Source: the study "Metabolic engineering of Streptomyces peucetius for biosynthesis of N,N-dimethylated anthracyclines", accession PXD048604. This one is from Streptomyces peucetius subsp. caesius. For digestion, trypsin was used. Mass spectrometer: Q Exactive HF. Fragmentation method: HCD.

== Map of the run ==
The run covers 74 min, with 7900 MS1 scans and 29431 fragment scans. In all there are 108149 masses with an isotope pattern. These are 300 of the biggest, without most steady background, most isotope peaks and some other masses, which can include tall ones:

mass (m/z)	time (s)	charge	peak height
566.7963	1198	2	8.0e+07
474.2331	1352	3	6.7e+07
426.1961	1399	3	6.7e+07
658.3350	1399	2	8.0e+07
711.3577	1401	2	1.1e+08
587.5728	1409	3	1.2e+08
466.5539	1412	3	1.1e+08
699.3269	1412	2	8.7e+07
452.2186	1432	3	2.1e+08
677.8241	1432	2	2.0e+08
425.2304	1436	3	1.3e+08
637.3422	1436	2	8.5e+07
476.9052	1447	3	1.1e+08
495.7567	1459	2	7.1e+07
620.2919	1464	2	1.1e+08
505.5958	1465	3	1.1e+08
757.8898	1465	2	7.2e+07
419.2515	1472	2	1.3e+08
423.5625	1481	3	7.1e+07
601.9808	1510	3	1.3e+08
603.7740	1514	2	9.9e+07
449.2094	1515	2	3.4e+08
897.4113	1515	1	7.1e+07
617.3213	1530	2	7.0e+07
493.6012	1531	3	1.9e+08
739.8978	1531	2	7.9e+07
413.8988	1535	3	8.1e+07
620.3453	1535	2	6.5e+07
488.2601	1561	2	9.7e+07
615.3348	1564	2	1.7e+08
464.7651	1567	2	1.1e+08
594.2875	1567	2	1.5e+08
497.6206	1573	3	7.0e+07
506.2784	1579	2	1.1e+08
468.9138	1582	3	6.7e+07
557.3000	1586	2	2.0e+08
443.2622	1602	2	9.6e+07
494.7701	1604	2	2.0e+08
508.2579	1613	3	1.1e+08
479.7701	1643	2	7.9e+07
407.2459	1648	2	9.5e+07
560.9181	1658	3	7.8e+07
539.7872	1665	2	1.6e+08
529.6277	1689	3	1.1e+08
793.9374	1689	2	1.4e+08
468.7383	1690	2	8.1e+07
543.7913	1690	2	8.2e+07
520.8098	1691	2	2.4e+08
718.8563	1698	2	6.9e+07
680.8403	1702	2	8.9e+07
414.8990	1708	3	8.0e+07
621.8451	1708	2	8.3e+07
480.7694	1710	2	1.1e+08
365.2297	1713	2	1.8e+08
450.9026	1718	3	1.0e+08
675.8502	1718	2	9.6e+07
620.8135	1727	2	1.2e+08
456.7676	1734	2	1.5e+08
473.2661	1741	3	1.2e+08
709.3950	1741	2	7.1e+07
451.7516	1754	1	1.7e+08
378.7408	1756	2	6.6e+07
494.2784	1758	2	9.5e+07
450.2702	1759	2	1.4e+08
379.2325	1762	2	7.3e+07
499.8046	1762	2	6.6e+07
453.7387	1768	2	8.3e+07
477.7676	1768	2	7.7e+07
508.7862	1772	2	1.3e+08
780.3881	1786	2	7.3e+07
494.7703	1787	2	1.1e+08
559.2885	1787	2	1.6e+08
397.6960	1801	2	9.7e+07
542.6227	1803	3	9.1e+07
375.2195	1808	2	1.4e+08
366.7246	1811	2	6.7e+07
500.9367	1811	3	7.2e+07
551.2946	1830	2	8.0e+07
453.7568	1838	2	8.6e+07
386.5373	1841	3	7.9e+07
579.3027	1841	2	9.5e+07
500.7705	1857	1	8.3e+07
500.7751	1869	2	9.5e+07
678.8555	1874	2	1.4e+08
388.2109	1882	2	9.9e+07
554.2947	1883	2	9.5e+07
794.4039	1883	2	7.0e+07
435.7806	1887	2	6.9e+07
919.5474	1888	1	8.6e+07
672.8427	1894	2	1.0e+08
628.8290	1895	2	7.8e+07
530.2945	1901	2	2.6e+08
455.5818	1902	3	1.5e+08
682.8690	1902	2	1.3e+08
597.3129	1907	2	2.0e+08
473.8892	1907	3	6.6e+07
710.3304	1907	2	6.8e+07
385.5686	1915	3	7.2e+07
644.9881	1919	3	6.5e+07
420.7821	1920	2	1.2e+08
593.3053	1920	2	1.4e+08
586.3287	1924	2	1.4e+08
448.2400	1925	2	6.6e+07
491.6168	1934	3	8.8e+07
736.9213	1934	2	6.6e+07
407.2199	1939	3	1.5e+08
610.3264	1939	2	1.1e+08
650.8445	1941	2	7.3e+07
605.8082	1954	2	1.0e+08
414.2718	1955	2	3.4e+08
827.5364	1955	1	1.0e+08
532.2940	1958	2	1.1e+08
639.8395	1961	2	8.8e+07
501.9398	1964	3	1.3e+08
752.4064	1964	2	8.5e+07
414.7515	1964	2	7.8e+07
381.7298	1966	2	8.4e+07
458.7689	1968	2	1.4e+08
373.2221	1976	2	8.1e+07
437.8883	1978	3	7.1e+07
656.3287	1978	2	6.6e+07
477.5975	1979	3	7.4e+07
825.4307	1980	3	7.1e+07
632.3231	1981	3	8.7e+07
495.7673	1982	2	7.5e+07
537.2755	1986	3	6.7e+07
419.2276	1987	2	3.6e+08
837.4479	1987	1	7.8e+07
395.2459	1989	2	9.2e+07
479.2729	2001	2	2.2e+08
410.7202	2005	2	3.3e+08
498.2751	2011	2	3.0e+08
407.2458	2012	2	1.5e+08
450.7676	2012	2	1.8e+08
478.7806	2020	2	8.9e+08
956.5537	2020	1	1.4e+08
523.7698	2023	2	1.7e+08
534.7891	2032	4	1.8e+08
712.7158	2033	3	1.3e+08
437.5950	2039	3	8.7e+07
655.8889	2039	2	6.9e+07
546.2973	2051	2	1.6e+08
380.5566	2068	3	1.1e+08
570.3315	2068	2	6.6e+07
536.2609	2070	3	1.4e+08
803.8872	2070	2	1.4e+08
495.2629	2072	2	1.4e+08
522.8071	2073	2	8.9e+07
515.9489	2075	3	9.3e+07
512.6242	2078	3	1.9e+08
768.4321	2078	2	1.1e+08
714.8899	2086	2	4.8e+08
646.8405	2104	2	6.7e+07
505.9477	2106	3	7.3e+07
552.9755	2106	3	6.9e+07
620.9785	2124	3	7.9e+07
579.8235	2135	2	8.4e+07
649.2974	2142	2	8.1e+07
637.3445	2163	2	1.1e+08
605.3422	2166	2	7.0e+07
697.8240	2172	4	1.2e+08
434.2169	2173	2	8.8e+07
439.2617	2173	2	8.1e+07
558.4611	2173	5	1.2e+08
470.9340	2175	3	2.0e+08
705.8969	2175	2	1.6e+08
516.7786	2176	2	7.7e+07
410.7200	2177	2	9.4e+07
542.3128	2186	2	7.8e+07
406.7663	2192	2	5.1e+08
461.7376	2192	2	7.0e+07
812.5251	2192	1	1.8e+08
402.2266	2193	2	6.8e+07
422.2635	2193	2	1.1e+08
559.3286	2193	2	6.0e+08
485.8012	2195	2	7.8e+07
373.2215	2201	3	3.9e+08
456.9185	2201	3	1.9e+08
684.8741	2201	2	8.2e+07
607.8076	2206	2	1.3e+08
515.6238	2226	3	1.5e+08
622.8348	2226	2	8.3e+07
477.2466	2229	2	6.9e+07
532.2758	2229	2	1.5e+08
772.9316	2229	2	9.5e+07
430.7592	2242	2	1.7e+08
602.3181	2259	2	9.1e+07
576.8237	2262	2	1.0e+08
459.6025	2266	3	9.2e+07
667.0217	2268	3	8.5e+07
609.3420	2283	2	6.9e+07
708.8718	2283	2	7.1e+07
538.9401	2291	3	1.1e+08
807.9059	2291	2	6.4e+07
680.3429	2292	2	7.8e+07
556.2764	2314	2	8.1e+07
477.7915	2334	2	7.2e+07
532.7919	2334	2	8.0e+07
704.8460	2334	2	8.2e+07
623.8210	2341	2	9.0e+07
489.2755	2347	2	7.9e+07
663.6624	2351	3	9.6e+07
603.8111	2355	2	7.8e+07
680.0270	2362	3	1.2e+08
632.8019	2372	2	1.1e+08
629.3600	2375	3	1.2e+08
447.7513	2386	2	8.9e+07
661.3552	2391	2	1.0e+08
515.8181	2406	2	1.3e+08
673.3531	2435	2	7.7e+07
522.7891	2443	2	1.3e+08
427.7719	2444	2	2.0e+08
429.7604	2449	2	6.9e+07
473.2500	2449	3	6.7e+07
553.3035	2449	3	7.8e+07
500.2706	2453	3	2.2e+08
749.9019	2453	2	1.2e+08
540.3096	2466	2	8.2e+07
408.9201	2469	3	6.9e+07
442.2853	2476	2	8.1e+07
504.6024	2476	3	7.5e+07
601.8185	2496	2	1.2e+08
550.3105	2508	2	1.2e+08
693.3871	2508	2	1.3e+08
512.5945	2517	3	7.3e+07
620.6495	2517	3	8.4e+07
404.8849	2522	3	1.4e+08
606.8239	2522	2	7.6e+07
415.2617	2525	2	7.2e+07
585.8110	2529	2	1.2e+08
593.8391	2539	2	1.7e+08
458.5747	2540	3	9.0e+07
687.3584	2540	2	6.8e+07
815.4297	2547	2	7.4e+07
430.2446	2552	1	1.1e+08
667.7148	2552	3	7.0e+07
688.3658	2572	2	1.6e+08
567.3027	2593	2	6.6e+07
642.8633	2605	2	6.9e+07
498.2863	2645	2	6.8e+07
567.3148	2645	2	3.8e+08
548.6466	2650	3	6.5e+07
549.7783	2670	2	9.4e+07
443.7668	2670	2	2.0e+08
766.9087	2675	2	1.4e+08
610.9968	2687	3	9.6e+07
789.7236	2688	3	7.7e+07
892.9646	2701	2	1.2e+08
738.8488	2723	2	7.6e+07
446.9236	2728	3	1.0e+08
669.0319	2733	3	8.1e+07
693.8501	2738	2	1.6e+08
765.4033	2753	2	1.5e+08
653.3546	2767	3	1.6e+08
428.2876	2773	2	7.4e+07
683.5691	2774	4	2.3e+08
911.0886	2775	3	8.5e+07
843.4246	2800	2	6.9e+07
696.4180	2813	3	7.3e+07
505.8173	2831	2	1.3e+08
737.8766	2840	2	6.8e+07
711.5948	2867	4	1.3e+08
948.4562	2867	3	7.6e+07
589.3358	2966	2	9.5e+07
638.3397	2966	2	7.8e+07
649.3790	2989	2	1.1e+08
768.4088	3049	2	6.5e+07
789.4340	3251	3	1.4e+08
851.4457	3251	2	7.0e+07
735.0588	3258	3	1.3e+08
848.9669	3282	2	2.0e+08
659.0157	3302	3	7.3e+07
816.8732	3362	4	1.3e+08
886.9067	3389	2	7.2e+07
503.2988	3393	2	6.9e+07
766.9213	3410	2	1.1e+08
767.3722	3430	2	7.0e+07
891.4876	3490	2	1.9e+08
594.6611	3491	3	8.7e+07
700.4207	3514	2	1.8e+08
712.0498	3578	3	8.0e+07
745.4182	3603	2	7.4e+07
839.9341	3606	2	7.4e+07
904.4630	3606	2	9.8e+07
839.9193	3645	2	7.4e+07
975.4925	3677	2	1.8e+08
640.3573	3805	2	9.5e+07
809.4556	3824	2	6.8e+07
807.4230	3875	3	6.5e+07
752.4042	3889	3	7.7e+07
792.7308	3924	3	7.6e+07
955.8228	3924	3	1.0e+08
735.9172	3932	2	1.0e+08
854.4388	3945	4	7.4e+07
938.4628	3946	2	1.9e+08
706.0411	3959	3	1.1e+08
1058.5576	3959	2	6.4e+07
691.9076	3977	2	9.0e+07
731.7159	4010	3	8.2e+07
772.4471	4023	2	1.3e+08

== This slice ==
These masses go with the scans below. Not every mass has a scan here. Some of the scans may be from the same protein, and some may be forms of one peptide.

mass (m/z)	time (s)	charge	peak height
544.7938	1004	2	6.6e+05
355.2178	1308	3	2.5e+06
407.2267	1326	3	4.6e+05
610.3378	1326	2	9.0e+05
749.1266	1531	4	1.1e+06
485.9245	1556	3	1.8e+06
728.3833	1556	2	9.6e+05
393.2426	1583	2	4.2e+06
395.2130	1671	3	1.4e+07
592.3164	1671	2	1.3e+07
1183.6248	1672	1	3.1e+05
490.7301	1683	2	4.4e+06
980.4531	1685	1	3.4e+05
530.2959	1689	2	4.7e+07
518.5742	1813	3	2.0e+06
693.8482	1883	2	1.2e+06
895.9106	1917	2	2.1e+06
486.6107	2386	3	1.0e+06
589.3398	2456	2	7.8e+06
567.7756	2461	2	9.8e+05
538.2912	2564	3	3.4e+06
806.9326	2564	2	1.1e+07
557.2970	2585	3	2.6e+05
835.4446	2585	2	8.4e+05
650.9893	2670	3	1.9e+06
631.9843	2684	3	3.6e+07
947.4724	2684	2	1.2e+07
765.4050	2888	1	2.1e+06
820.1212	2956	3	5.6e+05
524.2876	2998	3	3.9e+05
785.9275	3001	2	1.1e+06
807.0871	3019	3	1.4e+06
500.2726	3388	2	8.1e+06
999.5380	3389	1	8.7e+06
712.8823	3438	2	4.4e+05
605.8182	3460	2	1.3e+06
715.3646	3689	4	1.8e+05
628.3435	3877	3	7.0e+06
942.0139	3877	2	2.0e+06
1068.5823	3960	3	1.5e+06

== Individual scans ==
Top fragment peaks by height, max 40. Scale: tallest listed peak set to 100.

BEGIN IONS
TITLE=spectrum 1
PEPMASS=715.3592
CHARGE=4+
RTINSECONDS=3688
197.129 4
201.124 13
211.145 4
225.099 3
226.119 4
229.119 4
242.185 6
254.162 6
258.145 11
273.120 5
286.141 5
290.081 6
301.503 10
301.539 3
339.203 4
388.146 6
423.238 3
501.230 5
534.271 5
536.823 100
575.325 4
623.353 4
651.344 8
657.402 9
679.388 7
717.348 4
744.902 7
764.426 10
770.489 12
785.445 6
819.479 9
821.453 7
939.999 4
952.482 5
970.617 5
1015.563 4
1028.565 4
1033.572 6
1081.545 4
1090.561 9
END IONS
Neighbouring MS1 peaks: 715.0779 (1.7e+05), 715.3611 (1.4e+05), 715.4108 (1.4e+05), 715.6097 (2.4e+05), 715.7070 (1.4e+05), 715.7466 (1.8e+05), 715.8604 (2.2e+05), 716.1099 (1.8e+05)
Fragment assignments:
a2 201.124
PI internal 211.145
SH internal 225.099
b2 229.119
y2-H2O 254.162
LGD internal 286.141
EC(cam) internal 290.081
b5-H2O 534.271
y9^2 536.823
a6 623.353
b6 651.344
y12^2 679.388
y13^2 744.902
b7 764.426
y7 819.479
b8 821.453
b9 952.482
b10 1081.545
Best match: DIVSHVIGMEC(cam)EMLGDPRPIHSLPR, probability 0.90

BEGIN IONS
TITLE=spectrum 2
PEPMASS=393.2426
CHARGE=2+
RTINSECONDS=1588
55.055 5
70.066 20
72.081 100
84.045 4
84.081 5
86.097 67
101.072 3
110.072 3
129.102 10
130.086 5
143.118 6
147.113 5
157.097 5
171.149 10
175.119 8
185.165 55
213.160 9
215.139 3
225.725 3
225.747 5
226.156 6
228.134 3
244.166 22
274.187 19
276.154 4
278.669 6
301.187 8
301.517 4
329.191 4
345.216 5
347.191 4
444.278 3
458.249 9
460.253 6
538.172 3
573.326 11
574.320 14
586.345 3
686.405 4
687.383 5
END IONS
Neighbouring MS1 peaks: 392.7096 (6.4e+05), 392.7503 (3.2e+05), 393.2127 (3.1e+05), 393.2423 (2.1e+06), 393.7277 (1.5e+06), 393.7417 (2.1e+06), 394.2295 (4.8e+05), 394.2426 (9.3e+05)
Fragment assignments:
immonium P 70.066
immonium V 72.081
immonium E-H2O 84.045
immonium K-NH3 84.081
immonium L/I 86.097
y1-H2O 129.102
y1-NH3 130.086
y1 147.113
a2 185.165
b2 213.160
y2-H2O 226.156
y2 244.166
y3 345.216
y4 444.278
y5 573.326
y6 686.405
Best match: VLEVTPK, probability 0.99

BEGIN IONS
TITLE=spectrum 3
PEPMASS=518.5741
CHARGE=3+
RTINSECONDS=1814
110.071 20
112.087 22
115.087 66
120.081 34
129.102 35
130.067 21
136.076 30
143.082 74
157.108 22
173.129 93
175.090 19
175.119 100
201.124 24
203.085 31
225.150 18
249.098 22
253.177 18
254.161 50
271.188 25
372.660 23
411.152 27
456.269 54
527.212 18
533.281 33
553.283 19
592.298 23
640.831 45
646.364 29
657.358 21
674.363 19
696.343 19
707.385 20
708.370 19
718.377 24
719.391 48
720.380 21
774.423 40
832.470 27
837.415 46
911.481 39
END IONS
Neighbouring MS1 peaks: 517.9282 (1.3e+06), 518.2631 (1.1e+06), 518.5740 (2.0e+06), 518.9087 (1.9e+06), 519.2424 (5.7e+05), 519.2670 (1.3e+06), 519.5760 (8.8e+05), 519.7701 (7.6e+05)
Fragment assignments: none made
Best match: no reliable match

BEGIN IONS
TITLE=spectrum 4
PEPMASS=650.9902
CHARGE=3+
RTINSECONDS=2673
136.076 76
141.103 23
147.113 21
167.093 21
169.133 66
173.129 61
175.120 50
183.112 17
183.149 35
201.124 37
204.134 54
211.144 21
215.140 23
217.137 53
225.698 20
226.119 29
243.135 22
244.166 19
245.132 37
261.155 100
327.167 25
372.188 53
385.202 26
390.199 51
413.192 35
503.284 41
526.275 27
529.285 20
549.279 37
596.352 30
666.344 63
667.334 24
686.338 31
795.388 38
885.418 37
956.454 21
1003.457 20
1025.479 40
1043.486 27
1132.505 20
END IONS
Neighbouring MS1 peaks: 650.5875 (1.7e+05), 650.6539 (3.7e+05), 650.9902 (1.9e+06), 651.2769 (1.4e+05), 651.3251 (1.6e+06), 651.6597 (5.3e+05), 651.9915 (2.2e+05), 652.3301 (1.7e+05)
Fragment assignments:
immonium Y 136.076
y1 147.113
IS-CO internal 173.129
IS-H2O internal 183.112
IS internal 201.124
y2 204.134
y4-H2O^2 243.135
y3-H2O 372.188
y3 390.199
b4 413.192
y4 503.284
b5 526.275
y5 666.344
y6 795.388
b10 885.418
b11 956.454
b12-H2O 1025.479
b12 1043.486
Best match: AFGHISTGGGASLEYLE(cam)GK, probability 0.45; alternatively AFGHISTGGGASLEYLEGK(cam), probability 0.30
Too few site-determining ions to place the modification firmly.
Protein: Phosphoglycerate kinase (pgk, A0ABY6I3F0), if the peptide is right

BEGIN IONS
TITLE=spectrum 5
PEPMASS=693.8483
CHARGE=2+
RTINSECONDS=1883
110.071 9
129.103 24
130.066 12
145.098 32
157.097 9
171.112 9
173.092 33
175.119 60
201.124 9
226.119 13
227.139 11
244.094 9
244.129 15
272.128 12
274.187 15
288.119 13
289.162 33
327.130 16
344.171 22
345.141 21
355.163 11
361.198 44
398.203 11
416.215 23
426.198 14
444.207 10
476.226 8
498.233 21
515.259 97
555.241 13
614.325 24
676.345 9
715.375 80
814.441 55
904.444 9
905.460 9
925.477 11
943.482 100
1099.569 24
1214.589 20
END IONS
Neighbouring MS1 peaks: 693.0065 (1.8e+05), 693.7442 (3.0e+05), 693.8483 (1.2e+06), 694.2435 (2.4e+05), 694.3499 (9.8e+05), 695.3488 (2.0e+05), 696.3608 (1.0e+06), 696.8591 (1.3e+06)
Fragment assignments:
GV-CO internal 129.103
a2 145.098
GV internal 157.097
b2 173.092
y1 175.119
VT internal 201.124
EN internal 244.094
b3 288.119
y2 289.162
b4-H2O 327.130
b4 345.141
a5 416.215
b5-H2O 426.198
b5 444.207
y4-NH3 498.233
y4 515.259
b6-H2O 555.241
y5 614.325
y6 715.375
y7 814.441
y8-H2O 925.477
y8 943.482
y10 1099.569
Best match: TADGVEVTVPENR, probability 0.99

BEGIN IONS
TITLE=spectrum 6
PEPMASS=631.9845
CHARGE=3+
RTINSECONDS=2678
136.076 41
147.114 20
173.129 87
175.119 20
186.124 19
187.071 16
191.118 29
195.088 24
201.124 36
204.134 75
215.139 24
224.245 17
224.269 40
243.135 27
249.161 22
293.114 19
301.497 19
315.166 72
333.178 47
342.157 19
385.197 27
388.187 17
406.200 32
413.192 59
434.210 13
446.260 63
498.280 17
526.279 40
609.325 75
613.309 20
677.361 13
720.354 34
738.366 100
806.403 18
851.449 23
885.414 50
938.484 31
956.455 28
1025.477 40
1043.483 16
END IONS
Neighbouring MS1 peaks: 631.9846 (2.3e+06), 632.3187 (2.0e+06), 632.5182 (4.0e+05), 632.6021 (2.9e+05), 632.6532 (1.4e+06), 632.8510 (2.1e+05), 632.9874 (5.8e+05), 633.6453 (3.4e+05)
Fragment assignments:
immonium Y 136.076
y1 147.114
IS-CO internal 173.129
y2-H2O 186.124
EG internal 187.071
a2 191.118
GH internal 195.088
IS internal 201.124
y2 204.134
LE-CO internal 215.139
LE internal 243.135
EY internal 293.114
y3-H2O 315.166
y3 333.178
FGH internal 342.157
a4 385.197
LEY-H2O internal 388.187
LEY internal 406.200
b4 413.192
b10-H2O^2 434.210
y4 446.260
a5 498.280
b5 526.279
y5 609.325
b6 613.309
y6-H2O 720.354
y6 738.366
y7 851.449
b10 885.414
y8 938.484
b11 956.455
b12-H2O 1025.477
b12 1043.483
Best match: AFGHISTGGGASLEYLEGK, probability 0.99
Protein: Phosphoglycerate kinase (pgk, A0ABY6I3F0)

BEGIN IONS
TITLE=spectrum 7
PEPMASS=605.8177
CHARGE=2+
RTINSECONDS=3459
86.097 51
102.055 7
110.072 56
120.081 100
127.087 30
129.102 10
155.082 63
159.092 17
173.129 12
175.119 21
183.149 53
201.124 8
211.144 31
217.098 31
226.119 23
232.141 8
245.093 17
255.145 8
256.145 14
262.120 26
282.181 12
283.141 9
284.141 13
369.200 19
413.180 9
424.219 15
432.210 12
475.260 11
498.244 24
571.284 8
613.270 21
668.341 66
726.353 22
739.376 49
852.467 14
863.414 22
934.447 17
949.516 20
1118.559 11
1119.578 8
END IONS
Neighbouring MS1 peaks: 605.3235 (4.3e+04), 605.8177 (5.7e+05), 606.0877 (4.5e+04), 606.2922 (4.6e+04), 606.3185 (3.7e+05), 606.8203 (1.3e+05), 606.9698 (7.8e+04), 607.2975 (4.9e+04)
Fragment assignments:
immonium L/I 86.097
immonium F 120.081
y1-H2O 129.102
b2-NH3 245.093
b2 262.120
PLA internal 282.181
y4 424.219
y9^2 475.260
y5 571.284
y6 668.341
y7 739.376
y8 852.467
y9 949.516
Best match: FNPLAPFGGYK, probability 0.99
Protein: Aldehyde dehydrogenase family protein (OGH68_07245, A0ABY6I2S5)

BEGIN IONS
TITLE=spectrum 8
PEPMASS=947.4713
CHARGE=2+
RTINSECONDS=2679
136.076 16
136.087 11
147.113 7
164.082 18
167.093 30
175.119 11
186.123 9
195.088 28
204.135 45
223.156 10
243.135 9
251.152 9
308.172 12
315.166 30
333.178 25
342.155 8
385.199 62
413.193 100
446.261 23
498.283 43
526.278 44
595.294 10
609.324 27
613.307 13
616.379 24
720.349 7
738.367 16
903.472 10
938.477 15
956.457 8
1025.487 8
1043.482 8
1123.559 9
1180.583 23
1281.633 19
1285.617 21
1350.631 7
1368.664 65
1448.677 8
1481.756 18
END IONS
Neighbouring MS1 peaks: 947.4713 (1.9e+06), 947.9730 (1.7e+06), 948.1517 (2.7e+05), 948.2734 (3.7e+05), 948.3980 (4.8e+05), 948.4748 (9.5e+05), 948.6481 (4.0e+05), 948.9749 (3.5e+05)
The same neutral mass as scan 6, in a different charge state and at about the same time. The peaks in common include scan 6's b12, y1, y2, y3, y4, y5, y6 and y8.
Fragment assignments:
immonium Y 136.076
y1 147.113
GH-CO internal 167.093
y2-H2O 186.123
GH internal 195.088
y2 204.135
HI-CO internal 223.156
LE internal 243.135
HI internal 251.152
GHI internal 308.172
y3-H2O 315.166
y3 333.178
FGH internal 342.155
a4 385.199
b4 413.193
y4 446.261
a5 498.283
b5 526.278
b6-H2O 595.294
y5 609.324
b6 613.307
y6-H2O 720.349
y6 738.367
y8 938.477
b11 956.457
b12-H2O 1025.487
b12 1043.482
y11 1123.559
y12 1180.583
y13 1281.633
b14 1285.617
y14 1368.664
b15 1448.677
y15 1481.756
Best match: AFGHISTGGGASLEYLEGK, probability 0.99
Protein: Phosphoglycerate kinase (pgk, A0ABY6I3F0)

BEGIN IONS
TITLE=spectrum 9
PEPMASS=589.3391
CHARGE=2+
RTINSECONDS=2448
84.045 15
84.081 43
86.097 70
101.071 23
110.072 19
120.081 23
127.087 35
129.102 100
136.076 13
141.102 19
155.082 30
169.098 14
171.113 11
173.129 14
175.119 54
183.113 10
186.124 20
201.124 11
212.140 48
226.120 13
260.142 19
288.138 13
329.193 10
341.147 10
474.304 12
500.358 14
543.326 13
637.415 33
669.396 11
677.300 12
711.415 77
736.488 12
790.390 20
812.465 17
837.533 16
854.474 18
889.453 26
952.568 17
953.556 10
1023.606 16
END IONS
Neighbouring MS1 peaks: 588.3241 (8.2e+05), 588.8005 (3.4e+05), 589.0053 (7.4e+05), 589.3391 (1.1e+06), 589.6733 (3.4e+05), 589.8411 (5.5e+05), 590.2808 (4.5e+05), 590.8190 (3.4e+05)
Fragment assignments:
immonium L/I 86.097
immonium H 110.072
a2 127.087
b2 155.082
y1 175.119
b3 226.120
b4 341.147
y4 500.358
y5 637.415
y6 736.488
y7 837.533
y8 952.568
y9 1023.606
Best match: GPADTVHLVLR, probability 0.99
Protein: Gfo/Idh/MocA family oxidoreductase (OGH68_09725, A0ABY6I429)
Looks chimeric with: KLGEAGLGQVTPATLGPR, charge 3, m/z 589.01; its peaks: y3 329.193, y5 543.326, b7 669.396, y7 711.415, y8 812.465, b9 854.474

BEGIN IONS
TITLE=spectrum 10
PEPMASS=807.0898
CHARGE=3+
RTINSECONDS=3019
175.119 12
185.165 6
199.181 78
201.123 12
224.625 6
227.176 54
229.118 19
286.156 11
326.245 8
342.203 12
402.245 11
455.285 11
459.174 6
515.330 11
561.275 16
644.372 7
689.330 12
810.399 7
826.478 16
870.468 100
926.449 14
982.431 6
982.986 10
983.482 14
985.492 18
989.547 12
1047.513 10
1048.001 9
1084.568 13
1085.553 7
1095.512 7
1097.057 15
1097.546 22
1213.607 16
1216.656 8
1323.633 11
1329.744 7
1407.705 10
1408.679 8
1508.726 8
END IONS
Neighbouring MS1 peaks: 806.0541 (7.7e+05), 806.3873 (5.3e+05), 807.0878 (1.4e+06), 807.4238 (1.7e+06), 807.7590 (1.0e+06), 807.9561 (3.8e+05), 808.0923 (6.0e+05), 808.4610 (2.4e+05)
Fragment assignments:
y1 175.119
a2 199.181
LS internal 201.123
b2 227.176
VE internal 229.118
b3 326.245
IVE internal 342.203
y4 402.245
b4 455.285
y5 515.330
y6 644.372
y15-NH3^2 810.399
y8 870.468
y17^2 926.449
y18^2 982.986
y18^2 iso1 983.482
y9 985.492
y19^2 1047.513
y10 1084.568
y20^2 1097.057
y11 1213.607
y13 1407.705
y14 1508.726
Best match: IIVELSQQTGHEVDPEELGGLR, probability 0.99

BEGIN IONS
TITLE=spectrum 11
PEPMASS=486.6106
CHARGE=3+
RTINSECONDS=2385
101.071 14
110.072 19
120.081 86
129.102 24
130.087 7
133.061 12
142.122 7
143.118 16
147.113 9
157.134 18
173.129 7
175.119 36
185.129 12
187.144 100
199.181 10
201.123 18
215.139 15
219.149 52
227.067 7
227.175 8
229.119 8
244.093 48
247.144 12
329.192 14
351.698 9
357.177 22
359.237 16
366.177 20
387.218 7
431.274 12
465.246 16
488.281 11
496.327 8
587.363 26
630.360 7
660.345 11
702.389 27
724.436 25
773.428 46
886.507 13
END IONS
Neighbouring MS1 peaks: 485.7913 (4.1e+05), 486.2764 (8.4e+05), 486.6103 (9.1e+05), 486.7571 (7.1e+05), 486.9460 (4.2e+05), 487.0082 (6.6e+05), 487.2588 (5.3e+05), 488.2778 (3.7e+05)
Fragment assignments: none made
Best match: no confident match

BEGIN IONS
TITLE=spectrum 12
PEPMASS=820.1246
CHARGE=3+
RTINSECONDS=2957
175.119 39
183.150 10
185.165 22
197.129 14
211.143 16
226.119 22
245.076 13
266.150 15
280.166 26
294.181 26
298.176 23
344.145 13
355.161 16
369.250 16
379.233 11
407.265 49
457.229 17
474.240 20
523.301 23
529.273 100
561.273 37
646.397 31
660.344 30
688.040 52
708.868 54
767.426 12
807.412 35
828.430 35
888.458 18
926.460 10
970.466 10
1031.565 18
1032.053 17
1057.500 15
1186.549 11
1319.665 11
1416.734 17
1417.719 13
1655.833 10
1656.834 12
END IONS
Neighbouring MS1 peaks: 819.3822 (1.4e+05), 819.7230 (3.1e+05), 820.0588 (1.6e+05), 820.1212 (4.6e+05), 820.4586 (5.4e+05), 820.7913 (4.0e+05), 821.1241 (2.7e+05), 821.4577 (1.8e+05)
Fragment assignments:
y1 175.119
a2 183.150
VP internal 197.129
b2 211.143
GPA internal 226.119
APP internal 266.150
b3-H2O 280.166
VPP internal 294.181
b3 298.176
DPAA internal 355.161
b4-H2O 379.233
PPVL internal 407.265
y5 529.273
y14^2 660.344
y15^2 708.868
y18^2 828.430
y9 926.460
y22^2 1031.565
y14 1319.665
y15 1416.734
y18 1655.833
y18 iso1 1656.834
Best match: LPSVPPVLPAAPPGPAAGPKDPAADR, probability 0.90

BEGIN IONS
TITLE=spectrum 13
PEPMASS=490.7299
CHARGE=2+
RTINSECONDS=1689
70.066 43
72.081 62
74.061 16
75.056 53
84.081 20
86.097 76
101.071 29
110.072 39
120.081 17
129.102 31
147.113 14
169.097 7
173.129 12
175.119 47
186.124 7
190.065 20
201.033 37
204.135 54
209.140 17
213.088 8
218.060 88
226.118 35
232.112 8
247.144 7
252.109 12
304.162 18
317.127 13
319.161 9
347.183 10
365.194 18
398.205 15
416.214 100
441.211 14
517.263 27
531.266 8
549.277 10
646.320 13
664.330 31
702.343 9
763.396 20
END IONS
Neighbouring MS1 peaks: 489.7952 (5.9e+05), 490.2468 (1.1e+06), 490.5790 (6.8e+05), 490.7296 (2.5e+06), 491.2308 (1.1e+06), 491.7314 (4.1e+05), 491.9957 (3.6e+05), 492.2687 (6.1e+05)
Fragment assignments:
immonium P 70.066
immonium V 72.081
immonium T 74.061
immonium K-NH3 84.081
immonium F 120.081
y1-H2O 129.102
y1 147.113
y2-H2O 186.124
a2 190.065
y2 204.135
PD internal 213.088
b2 218.060
VF internal 247.144
b3 317.127
y3 319.161
y4-H2O 398.205
y4 416.214
y5 517.263
y6-H2O 646.320
y6 664.330
y7 763.396
Best match: GC(cam)VFTPDGK, probability 0.99

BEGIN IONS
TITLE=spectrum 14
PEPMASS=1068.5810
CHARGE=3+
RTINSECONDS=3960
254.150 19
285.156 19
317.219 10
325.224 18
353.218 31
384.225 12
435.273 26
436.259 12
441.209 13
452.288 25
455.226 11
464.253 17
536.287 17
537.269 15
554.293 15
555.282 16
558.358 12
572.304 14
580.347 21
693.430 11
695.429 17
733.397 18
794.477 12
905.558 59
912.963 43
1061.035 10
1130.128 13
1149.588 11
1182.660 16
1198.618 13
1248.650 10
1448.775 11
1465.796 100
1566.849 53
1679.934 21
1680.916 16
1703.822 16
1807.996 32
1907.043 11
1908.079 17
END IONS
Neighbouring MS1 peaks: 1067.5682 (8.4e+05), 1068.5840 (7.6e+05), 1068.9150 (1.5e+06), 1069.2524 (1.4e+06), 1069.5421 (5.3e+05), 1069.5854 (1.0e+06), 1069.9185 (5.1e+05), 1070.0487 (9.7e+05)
Fragment assignments:
PVG internal 254.150
b3 285.156
y3 317.219
PVGV internal 353.218
PVGVV internal 452.288
b5-H2O 455.226
b6-H2O 554.293
b6-NH3 555.282
y5 558.358
b6 572.304
y6 695.429
y12^2 733.397
y8 905.558
y21^2 1130.128
y10 1182.660
b12 1198.618
y12-NH3 1448.775
y12 1465.796
y13 1566.849
y14 1679.934
y16 1807.996
y17 1907.043
Best match: IGNSTVLMEPVGVVGAITPWNYPLHQIVAK, probability 0.65; alternatively LGNSTVLMEPVGVVGAITPWNYPLHQIVAK, probability 0.25
These differ only by I and L, which have the same mass.
Protein: Aldehyde dehydrogenase family protein (OGH68_07245, A0ABY6I2S5)

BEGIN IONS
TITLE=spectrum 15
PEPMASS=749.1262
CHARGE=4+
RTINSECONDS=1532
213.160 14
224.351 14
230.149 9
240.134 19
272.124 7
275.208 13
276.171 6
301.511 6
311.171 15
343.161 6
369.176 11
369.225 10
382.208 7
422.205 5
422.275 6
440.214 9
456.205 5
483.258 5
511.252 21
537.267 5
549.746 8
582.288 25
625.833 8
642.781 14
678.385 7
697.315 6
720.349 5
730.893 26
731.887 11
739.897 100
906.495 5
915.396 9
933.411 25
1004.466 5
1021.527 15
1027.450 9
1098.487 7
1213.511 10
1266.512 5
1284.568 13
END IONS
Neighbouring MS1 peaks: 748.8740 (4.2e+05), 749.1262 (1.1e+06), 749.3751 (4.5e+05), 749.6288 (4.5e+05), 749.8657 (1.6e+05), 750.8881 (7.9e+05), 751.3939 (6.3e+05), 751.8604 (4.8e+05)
Fragment assignments: none made
Best match: not identified

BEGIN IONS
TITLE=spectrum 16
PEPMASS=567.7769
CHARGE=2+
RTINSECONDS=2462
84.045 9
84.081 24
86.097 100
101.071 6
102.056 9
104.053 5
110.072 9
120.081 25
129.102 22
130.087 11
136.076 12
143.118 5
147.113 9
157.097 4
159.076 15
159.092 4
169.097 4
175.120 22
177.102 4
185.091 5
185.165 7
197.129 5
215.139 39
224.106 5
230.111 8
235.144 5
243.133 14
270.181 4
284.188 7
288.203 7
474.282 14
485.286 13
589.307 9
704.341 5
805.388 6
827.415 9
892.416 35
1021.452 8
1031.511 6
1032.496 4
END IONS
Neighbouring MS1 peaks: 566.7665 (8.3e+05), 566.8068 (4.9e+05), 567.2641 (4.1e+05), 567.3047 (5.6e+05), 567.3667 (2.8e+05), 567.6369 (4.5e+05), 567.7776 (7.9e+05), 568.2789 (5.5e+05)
Fragment assignments:
immonium E-H2O 84.045
immonium L/I 86.097
immonium E 102.056
immonium W 159.092
y1 175.120
a2 215.139
b2 243.133
y2 288.203
y3 474.282
y4 589.307
y5 704.341
y6 805.388
y7 892.416
y8 1021.452
Best match: IESTDDWLR, probability 0.99

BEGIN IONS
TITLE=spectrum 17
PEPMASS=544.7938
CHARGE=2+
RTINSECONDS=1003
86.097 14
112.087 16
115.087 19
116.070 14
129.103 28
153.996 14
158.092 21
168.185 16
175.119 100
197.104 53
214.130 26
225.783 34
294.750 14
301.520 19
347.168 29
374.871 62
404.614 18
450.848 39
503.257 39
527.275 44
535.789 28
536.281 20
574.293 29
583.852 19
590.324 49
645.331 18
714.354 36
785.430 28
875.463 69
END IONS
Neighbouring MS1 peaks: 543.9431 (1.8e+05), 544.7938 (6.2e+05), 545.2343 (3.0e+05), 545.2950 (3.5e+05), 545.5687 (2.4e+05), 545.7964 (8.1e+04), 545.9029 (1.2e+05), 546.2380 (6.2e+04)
Fragment assignments: none made
Best match: none found

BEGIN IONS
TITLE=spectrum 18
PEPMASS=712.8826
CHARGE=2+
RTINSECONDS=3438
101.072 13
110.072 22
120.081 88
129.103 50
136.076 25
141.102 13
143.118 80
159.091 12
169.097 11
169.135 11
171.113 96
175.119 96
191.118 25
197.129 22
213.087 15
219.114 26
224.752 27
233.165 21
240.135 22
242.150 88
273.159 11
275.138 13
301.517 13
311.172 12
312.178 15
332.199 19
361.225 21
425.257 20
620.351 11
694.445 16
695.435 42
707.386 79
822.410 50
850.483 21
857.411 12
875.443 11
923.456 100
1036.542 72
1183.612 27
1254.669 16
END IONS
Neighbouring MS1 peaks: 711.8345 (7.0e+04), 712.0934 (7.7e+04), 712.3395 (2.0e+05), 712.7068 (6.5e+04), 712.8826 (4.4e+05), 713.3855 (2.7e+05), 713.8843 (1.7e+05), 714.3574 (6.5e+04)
Fragment assignments:
immonium Q 101.072
immonium F 120.081
a2 143.118
b2 171.113
y1 175.119
AF-CO internal 191.118
AF internal 219.114
b3 242.150
AFL internal 332.199
y5 620.351
y6 707.386
y7 822.410
y8 923.456
y9 1036.542
y10 1183.612
Best match: AVAFLTDSGFLQR, probability 0.99
Protein: Uncharacterized protein (OGH68_05715, A0ABY6I205)

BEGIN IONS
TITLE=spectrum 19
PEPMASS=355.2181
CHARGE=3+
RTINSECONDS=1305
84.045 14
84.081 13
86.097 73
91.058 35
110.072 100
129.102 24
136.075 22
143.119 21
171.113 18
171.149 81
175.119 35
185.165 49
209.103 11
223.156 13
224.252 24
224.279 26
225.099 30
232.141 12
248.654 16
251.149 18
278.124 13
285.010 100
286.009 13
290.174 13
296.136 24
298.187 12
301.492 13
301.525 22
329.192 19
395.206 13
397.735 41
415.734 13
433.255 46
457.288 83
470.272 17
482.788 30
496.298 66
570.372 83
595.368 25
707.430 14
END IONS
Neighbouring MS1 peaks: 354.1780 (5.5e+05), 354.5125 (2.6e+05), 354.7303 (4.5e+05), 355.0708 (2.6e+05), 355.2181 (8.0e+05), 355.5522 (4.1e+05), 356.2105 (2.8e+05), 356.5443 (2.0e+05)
Fragment assignments:
immonium K-NH3 84.081
immonium L/I 86.097
immonium Y 136.075
y1 175.119
y2 232.141
y3 395.206
b5 570.372
Best match: TRLKAVYGR, probability 0.60

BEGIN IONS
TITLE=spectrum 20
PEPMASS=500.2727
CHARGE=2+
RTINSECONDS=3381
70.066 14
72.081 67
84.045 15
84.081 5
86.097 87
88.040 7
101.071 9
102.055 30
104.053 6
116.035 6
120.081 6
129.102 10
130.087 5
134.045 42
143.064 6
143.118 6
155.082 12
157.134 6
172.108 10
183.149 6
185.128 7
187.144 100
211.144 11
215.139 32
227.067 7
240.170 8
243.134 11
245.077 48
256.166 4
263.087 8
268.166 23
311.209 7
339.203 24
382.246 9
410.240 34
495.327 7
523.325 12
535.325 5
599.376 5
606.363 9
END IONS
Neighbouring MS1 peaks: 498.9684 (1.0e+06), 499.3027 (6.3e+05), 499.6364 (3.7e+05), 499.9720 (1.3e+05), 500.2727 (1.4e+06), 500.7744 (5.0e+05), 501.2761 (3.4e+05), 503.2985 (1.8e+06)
Fragment assignments:
immonium P 70.066
immonium E-H2O 84.045
immonium L/I 86.097
immonium D 88.040
immonium E 102.055
y1-H2O 116.035
y1 134.045
PG internal 155.082
LA-CO internal 157.134
LP-CO internal 183.149
LA internal 185.128
a2 187.144
LP internal 211.144
b2 215.139
LE internal 243.134
y2-H2O 245.077
LAA internal 256.166
y2 263.087
LPG internal 268.166
PGLA internal 339.203
PGLAA internal 410.240
PGLAAL internal 523.325
b6-H2O 535.325
b7-H2O 606.363
Best match: TLPGLAALED, probability 0.90
Protein: Phosphoglycerate kinase (pgk, A0ABY6I3F0)

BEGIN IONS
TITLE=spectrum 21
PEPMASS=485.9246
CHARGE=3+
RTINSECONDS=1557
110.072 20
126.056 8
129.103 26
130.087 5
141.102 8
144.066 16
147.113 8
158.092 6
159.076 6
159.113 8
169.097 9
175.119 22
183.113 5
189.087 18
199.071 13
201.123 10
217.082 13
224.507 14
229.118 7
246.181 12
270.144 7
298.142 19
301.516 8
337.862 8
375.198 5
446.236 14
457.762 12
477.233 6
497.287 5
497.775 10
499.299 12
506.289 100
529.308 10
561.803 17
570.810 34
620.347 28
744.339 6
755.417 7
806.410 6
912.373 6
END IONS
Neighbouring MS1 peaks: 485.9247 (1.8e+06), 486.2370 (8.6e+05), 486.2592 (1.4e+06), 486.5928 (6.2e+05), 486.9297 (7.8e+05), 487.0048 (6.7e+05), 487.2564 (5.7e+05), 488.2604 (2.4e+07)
Fragment assignments:
PA-CO internal 141.102
y1-NH3 158.092
AS internal 159.076
PA internal 169.097
y1 175.119
TV-H2O internal 183.113
a2 189.087
b2-H2O 199.071
TV internal 201.123
b2 217.082
VE internal 229.118
b3-H2O 298.142
y9^2 457.762
y10-H2O^2 497.287
y10-NH3^2 497.775
y10^2 506.289
y5 529.308
y11-H2O^2 561.803
y11^2 570.810
y12^2 620.347
y7-NH3 755.417
Best match: DTVEPAASRPSLGR, probability 0.90

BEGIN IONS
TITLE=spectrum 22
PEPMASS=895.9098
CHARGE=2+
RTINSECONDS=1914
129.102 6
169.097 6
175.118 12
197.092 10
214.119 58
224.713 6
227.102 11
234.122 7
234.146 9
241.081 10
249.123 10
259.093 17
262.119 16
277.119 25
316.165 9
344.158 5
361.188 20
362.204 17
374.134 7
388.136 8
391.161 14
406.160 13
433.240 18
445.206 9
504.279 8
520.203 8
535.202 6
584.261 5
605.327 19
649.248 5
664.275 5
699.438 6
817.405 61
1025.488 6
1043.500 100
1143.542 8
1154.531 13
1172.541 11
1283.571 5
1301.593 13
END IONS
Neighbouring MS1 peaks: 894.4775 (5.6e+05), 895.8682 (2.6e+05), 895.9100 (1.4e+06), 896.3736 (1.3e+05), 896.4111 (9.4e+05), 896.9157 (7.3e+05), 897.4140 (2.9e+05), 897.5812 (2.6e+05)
Fragment assignments:
y1-H2O 129.102
b2-NH3 197.092
b2 214.119
EP internal 227.102
NF-CO internal 234.122
y2 234.146
EE-H2O internal 241.081
FE-CO internal 249.123
EE internal 259.093
NF internal 262.119
FE internal 277.119
b3-NH3 344.158
b3 361.188
y4 362.204
EEE internal 388.136
NFE internal 391.161
FEE internal 406.160
y5 433.240
y6 504.279
NFEE internal 520.203
FEEE internal 535.202
y7 605.327
y9 817.405
y11-H2O 1025.488
y11 1043.500
y12-H2O 1154.531
y12 1172.541
y13-H2O 1283.571
y13 1301.593
Best match: VNFEEEPEPDTAAGASK, probability 0.99

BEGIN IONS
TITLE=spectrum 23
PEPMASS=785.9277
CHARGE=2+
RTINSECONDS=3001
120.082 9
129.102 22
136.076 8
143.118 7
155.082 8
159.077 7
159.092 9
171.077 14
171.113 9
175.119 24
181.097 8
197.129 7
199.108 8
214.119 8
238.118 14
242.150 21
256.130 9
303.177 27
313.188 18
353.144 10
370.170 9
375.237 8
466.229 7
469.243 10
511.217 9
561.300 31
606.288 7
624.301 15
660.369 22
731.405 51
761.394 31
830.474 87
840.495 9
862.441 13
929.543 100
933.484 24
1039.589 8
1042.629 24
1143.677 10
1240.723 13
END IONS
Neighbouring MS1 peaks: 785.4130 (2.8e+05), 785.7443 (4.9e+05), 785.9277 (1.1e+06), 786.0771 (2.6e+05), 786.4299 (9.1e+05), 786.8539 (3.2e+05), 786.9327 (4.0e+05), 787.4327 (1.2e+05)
Fragment assignments:
VA-CO internal 143.118
GP internal 155.082
b2 159.077
VA internal 171.113
y1 175.119
PT-H2O internal 181.097
PT internal 199.108
GPT-H2O internal 238.118
GPT internal 256.130
y3 375.237
b6-H2O 511.217
y5 561.300
b7-H2O 624.301
y6 660.369
y7 731.405
y8 830.474
y9 929.543
y10 1042.629
y11 1143.677
y12 1240.723
Best match: GTDGPTLVVAVGETVR, probability 0.99
Looks chimeric with: LQAIGADNVAPGTNVATPVFDGAR, charge 3, m/z 785.41; its peaks: b2 242.150, y3 303.177, b3 313.188, y7 761.394, y8 862.441, y9 933.484

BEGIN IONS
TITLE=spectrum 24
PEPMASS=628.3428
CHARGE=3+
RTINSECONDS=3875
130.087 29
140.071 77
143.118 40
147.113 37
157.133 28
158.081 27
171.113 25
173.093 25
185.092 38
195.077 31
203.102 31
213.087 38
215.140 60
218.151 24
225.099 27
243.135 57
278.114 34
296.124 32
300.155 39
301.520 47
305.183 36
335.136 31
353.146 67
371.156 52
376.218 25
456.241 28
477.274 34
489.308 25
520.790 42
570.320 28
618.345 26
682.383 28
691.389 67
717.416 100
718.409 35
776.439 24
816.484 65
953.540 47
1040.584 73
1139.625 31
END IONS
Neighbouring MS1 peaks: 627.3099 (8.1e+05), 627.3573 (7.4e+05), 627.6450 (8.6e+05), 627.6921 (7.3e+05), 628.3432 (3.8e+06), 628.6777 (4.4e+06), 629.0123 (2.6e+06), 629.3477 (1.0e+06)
Fragment assignments:
y1-NH3 130.087
GI-CO internal 143.118
y1 147.113
GI internal 171.113
a2 203.102
b2-H2O 213.087
IE-CO internal 215.140
y2 218.151
SH internal 225.099
IE internal 243.135
GIE internal 300.155
y3 305.183
b4-H2O 371.156
y4 376.218
y9^2 477.274
y5 489.308
y10^2 520.790
y11^2 570.320
y6 618.345
y13-H2O^2 682.383
y13^2 691.389
y7 717.416
y15^2 776.439
y8 816.484
y9 953.540
y10 1040.584
Best match: ETTGIEIVSHVVELASAK, probability 0.99

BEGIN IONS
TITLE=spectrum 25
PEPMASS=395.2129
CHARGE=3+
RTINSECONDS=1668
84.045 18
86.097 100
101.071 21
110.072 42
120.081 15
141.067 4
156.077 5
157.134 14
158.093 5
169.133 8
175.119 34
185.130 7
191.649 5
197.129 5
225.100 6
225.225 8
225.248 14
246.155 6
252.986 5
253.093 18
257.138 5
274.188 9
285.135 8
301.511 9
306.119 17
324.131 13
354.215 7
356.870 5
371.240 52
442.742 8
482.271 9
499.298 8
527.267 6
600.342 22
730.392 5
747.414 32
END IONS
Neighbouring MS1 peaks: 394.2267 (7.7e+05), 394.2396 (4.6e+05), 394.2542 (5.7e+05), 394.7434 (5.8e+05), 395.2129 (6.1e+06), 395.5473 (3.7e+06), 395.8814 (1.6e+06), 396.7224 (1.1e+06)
Fragment assignments:
immonium Q-NH3 84.045
immonium L/I 86.097
immonium Q 101.071
immonium H 110.072
immonium F 120.081
a2 157.134
y1-NH3 158.093
PV-CO internal 169.133
y1 175.119
b2 185.130
PV internal 197.129
DH-CO internal 225.100
DH internal 253.093
HF-CO internal 257.138
y2 274.188
HF internal 285.135
ADH internal 324.131
y3-NH3 354.215
y3 371.240
y7^2 442.742
y4-NH3 482.271
y4 499.298
y9-NH3^2 527.267
y5 600.342
y6-NH3 730.392
y6 747.414
Best match: LADHFTQPVR, probability 0.99

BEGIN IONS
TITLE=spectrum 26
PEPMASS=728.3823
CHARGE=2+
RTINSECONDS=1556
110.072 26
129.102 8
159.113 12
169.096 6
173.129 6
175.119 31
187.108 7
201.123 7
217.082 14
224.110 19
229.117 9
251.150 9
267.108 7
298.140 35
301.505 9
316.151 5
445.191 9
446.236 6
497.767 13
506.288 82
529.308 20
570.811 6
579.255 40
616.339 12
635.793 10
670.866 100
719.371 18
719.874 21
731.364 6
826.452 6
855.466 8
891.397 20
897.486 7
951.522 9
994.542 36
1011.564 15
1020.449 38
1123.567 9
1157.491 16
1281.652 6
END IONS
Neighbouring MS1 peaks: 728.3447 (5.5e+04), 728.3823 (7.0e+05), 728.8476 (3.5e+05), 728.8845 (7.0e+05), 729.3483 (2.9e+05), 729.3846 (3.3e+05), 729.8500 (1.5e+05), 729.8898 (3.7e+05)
Same neutral mass as scan 21, in a different charge state and at about the same time. The peaks in common include that scan's b2, y1, y5, y10^2 and y11^2.
Fragment assignments:
PA internal 169.096
TV-CO internal 173.129
y1 175.119
TV internal 201.123
b2 217.082
VE internal 229.117
b3-H2O 298.140
b3 316.151
b4 445.191
y10-NH3^2 497.767
y10^2 506.288
y5 529.308
y11^2 570.811
y13^2 670.866
p-H2O^2 719.371
p-NH3^2 719.874
y8-NH3 826.452
y9-NH3 897.486
y10-NH3 994.542
y10 1011.564
b13 1281.652
Best match: DTVEPAASRPSLGR, probability 0.90

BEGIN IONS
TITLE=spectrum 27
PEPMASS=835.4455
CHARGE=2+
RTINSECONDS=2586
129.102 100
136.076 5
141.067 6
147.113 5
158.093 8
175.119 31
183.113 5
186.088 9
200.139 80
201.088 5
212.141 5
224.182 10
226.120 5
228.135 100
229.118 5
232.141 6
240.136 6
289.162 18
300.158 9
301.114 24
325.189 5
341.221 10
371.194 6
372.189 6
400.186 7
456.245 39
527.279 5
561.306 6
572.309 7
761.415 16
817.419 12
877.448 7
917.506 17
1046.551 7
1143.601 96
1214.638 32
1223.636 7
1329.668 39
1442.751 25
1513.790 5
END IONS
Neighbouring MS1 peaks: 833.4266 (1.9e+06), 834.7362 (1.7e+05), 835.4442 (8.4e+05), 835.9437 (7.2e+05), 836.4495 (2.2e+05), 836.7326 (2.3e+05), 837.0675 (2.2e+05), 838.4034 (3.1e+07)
Fragment assignments:
a1 129.102
y1-NH3 158.093
y1 175.119
a2 200.139
b2 228.135
ID internal 229.118
y2 232.141
AID internal 300.158
b3 341.221
AIDA internal 371.194
b4 456.245
b5 527.279
y5 561.306
y11^2 572.309
y7 761.415
y9 917.506
y10 1046.551
y11 1143.601
y12 1214.638
y13 1329.668
y14 1442.751
y15 1513.790
Best match: (cam)-VAIDAPEGVTVETVGR, probability 0.85

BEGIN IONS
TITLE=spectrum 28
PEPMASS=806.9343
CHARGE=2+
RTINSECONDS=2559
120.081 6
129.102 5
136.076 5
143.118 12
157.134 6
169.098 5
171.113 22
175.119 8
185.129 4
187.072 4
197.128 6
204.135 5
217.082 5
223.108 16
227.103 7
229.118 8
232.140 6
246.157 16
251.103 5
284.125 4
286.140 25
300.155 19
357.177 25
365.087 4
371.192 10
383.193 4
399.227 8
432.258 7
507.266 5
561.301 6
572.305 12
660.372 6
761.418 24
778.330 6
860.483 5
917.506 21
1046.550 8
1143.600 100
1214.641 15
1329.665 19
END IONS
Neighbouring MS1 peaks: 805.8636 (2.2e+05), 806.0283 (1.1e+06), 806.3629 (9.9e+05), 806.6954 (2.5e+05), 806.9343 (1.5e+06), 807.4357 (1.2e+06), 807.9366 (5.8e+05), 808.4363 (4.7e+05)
Against scan 27, the neutral mass is about 57.02 Da lighter. The peaks in common include that scan's y5, y7, y9, y10, y11, y11^2, y12 and y13. Moved by the same mass: that scan's b2 to 171.113, b4 to 399.227.
Fragment assignments:
a2 143.118
AI-CO internal 157.134
AP internal 169.098
b2 171.113
y1 175.119
AI internal 185.129
DA internal 187.072
PE internal 227.103
ID internal 229.118
y2 232.140
DAP internal 284.125
EGV internal 286.140
AID internal 300.155
AIDA internal 371.192
PEGV internal 383.193
b4 399.227
y4 432.258
y5 561.301
y11^2 572.305
y6 660.372
y7 761.418
y8 860.483
y9 917.506
y10 1046.550
y11 1143.600
y12 1214.641
y13 1329.665
Best match: VAIDAPEGVTVETVGR, probability 0.99

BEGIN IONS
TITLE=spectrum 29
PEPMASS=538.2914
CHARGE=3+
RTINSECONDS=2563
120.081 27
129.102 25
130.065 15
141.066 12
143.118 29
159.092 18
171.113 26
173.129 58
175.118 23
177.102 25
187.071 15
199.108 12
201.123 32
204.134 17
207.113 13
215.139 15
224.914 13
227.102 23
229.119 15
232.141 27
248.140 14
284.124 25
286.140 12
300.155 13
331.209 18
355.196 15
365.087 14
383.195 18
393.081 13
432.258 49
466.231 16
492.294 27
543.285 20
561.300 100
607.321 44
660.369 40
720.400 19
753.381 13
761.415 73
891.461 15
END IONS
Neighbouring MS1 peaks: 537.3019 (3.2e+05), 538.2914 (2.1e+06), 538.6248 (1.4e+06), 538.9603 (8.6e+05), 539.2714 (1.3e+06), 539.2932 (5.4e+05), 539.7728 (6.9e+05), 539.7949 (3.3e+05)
The same neutral mass as scan 28, at another charge and at about the same time. Recurring here: that scan's b2, y1, y2, y4, y5, y6 and y7.
Fragment assignments:
a2 143.118
b2 171.113
VT-CO internal 173.129
y1 175.118
DA internal 187.071
PE-CO internal 199.108
VT internal 201.123
PE internal 227.102
ID internal 229.119
y2 232.141
DAP internal 284.124
EGV internal 286.140
AID internal 300.155
y3 331.209
PEGV internal 383.195
y4 432.258
y5-H2O 543.285
y5 561.300
y6 660.369
b8 753.381
y7 761.415
Best match: VAIDAPEGVTVETVGR, probability 0.99

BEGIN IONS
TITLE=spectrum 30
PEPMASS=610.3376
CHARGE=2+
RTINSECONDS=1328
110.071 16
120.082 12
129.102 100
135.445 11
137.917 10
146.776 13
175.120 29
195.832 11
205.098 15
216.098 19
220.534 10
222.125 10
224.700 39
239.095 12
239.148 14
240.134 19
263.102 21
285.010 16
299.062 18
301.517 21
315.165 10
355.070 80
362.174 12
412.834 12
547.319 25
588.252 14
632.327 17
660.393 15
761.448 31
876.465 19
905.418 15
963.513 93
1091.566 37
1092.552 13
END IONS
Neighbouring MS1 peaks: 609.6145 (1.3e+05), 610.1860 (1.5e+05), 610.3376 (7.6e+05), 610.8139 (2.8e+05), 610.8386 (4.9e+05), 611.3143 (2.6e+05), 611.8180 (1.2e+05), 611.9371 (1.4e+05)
Fragment assignments:
y1 175.120
b2-H2O 239.148
b2-NH3 240.134
y5 547.319
y6 660.393
y7 761.448
y8 876.465
y9 963.513
y10 1091.566
Best match: KQSDTITVATR, probability 0.99
Protein: DUF6333 family protein (OGH68_24930, A0ABY6IBK0)

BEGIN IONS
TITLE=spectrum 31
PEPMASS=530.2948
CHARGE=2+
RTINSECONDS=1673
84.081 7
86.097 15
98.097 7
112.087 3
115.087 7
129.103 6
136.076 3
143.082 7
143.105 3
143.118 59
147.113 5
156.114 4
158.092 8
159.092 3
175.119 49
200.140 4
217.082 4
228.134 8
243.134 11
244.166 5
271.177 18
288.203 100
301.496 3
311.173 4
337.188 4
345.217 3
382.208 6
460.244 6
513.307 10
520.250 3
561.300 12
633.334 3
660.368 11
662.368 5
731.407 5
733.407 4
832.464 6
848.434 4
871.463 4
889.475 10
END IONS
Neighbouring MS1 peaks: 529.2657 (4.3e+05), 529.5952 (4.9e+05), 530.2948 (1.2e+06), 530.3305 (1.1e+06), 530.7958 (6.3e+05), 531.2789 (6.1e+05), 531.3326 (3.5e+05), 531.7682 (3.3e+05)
Fragment assignments:
immonium L/I 86.097
immonium R-NH3 112.087
a1 143.118
y1-NH3 158.092
y1 175.119
a2 200.140
b2 228.134
b3-H2O 311.173
b4-H2O 382.208
y5 561.300
y6 660.368
y7 731.407
y9-H2O 871.463
y9 889.475
Best match: (cam)-LGTAVTAVDR, probability 0.85

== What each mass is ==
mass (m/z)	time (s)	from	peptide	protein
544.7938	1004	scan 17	unassigned	-
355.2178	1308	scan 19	TRLKAVYGR (uncertain)	-
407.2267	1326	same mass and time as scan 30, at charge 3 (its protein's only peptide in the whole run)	KQSDTITVATR	DUF6333 family protein (A0ABY6IBK0) (rests on one peptide)
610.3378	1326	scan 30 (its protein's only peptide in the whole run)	KQSDTITVATR	DUF6333 family protein (A0ABY6IBK0) (rests on one peptide)
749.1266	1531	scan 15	unassigned	-
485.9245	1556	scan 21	DTVEPAASRPSLGR	-
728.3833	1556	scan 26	DTVEPAASRPSLGR	-
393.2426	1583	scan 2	VLEVTPK	-
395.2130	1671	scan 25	LADHFTQPVR	-
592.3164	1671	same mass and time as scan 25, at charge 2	LADHFTQPVR	-
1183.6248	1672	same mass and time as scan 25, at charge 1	LADHFTQPVR	-
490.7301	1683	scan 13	GC(cam)VFTPDGK	-
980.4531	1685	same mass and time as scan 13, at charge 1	GC(cam)VFTPDGK	-
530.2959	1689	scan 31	(cam)-LGTAVTAVDR	-
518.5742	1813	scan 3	unassigned	-
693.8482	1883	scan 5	TADGVEVTVPENR	-
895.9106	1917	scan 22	VNFEEEPEPDTAAGASK	-
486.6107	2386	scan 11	unassigned	-
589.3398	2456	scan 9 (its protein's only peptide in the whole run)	GPADTVHLVLR	Gfo/Idh/MocA family oxidoreductase (A0ABY6I429) (rests on one peptide)
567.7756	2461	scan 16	IESTDDWLR	-
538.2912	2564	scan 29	VAIDAPEGVTVETVGR	-
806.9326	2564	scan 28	VAIDAPEGVTVETVGR	-
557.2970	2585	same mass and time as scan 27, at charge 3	(cam)-VAIDAPEGVTVETVGR	-
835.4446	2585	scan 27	(cam)-VAIDAPEGVTVETVGR	-
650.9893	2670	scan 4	AFGHISTGGGASLEYLE(cam)GK (only a guess)	pgk, if the peptide is right
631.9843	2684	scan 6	AFGHISTGGGASLEYLEGK	pgk
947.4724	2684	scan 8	AFGHISTGGGASLEYLEGK	pgk
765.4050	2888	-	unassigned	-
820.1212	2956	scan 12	LPSVPPVLPAAPPGPAAGPKDPAADR	-
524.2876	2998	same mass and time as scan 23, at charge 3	GTDGPTLVVAVGETVR	-
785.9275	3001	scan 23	GTDGPTLVVAVGETVR	-
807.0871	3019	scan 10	IIVELSQQTGHEVDPEELGGLR	-
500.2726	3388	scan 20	TLPGLAALED	pgk
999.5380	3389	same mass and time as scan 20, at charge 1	TLPGLAALED	pgk
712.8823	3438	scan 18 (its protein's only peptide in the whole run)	AVAFLTDSGFLQR	Uncharacterized protein (A0ABY6I205) (rests on one peptide)
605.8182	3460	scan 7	FNPLAPFGGYK	Aldehyde dehydrogenase family protein (A0ABY6I2S5)
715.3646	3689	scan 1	DIVSHVIGMEC(cam)EMLGDPRPIHSLPR	-
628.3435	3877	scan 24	ETTGIEIVSHVVELASAK	-
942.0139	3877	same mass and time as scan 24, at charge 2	ETTGIEIVSHVVELASAK	-
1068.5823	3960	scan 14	IGNSTVLMEPVGVVGAITPWNYPLHQIVAK (I or L uncertain)	Aldehyde dehydrogenase family protein (A0ABY6I2S5)

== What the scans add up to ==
- Scans 6, 8 and 20: 2 peptides of Phosphoglycerate kinase (pgk, A0ABY6I3F0). These scans cover residues 375-403 of its 403 residues. Scan 4 may belong here too.
- Scans 7 and 14: 2 peptides of Aldehyde dehydrogenase family protein (OGH68_07245, A0ABY6I2S5). These scans cover residues 127-156 and 430-440 of its 464 residues.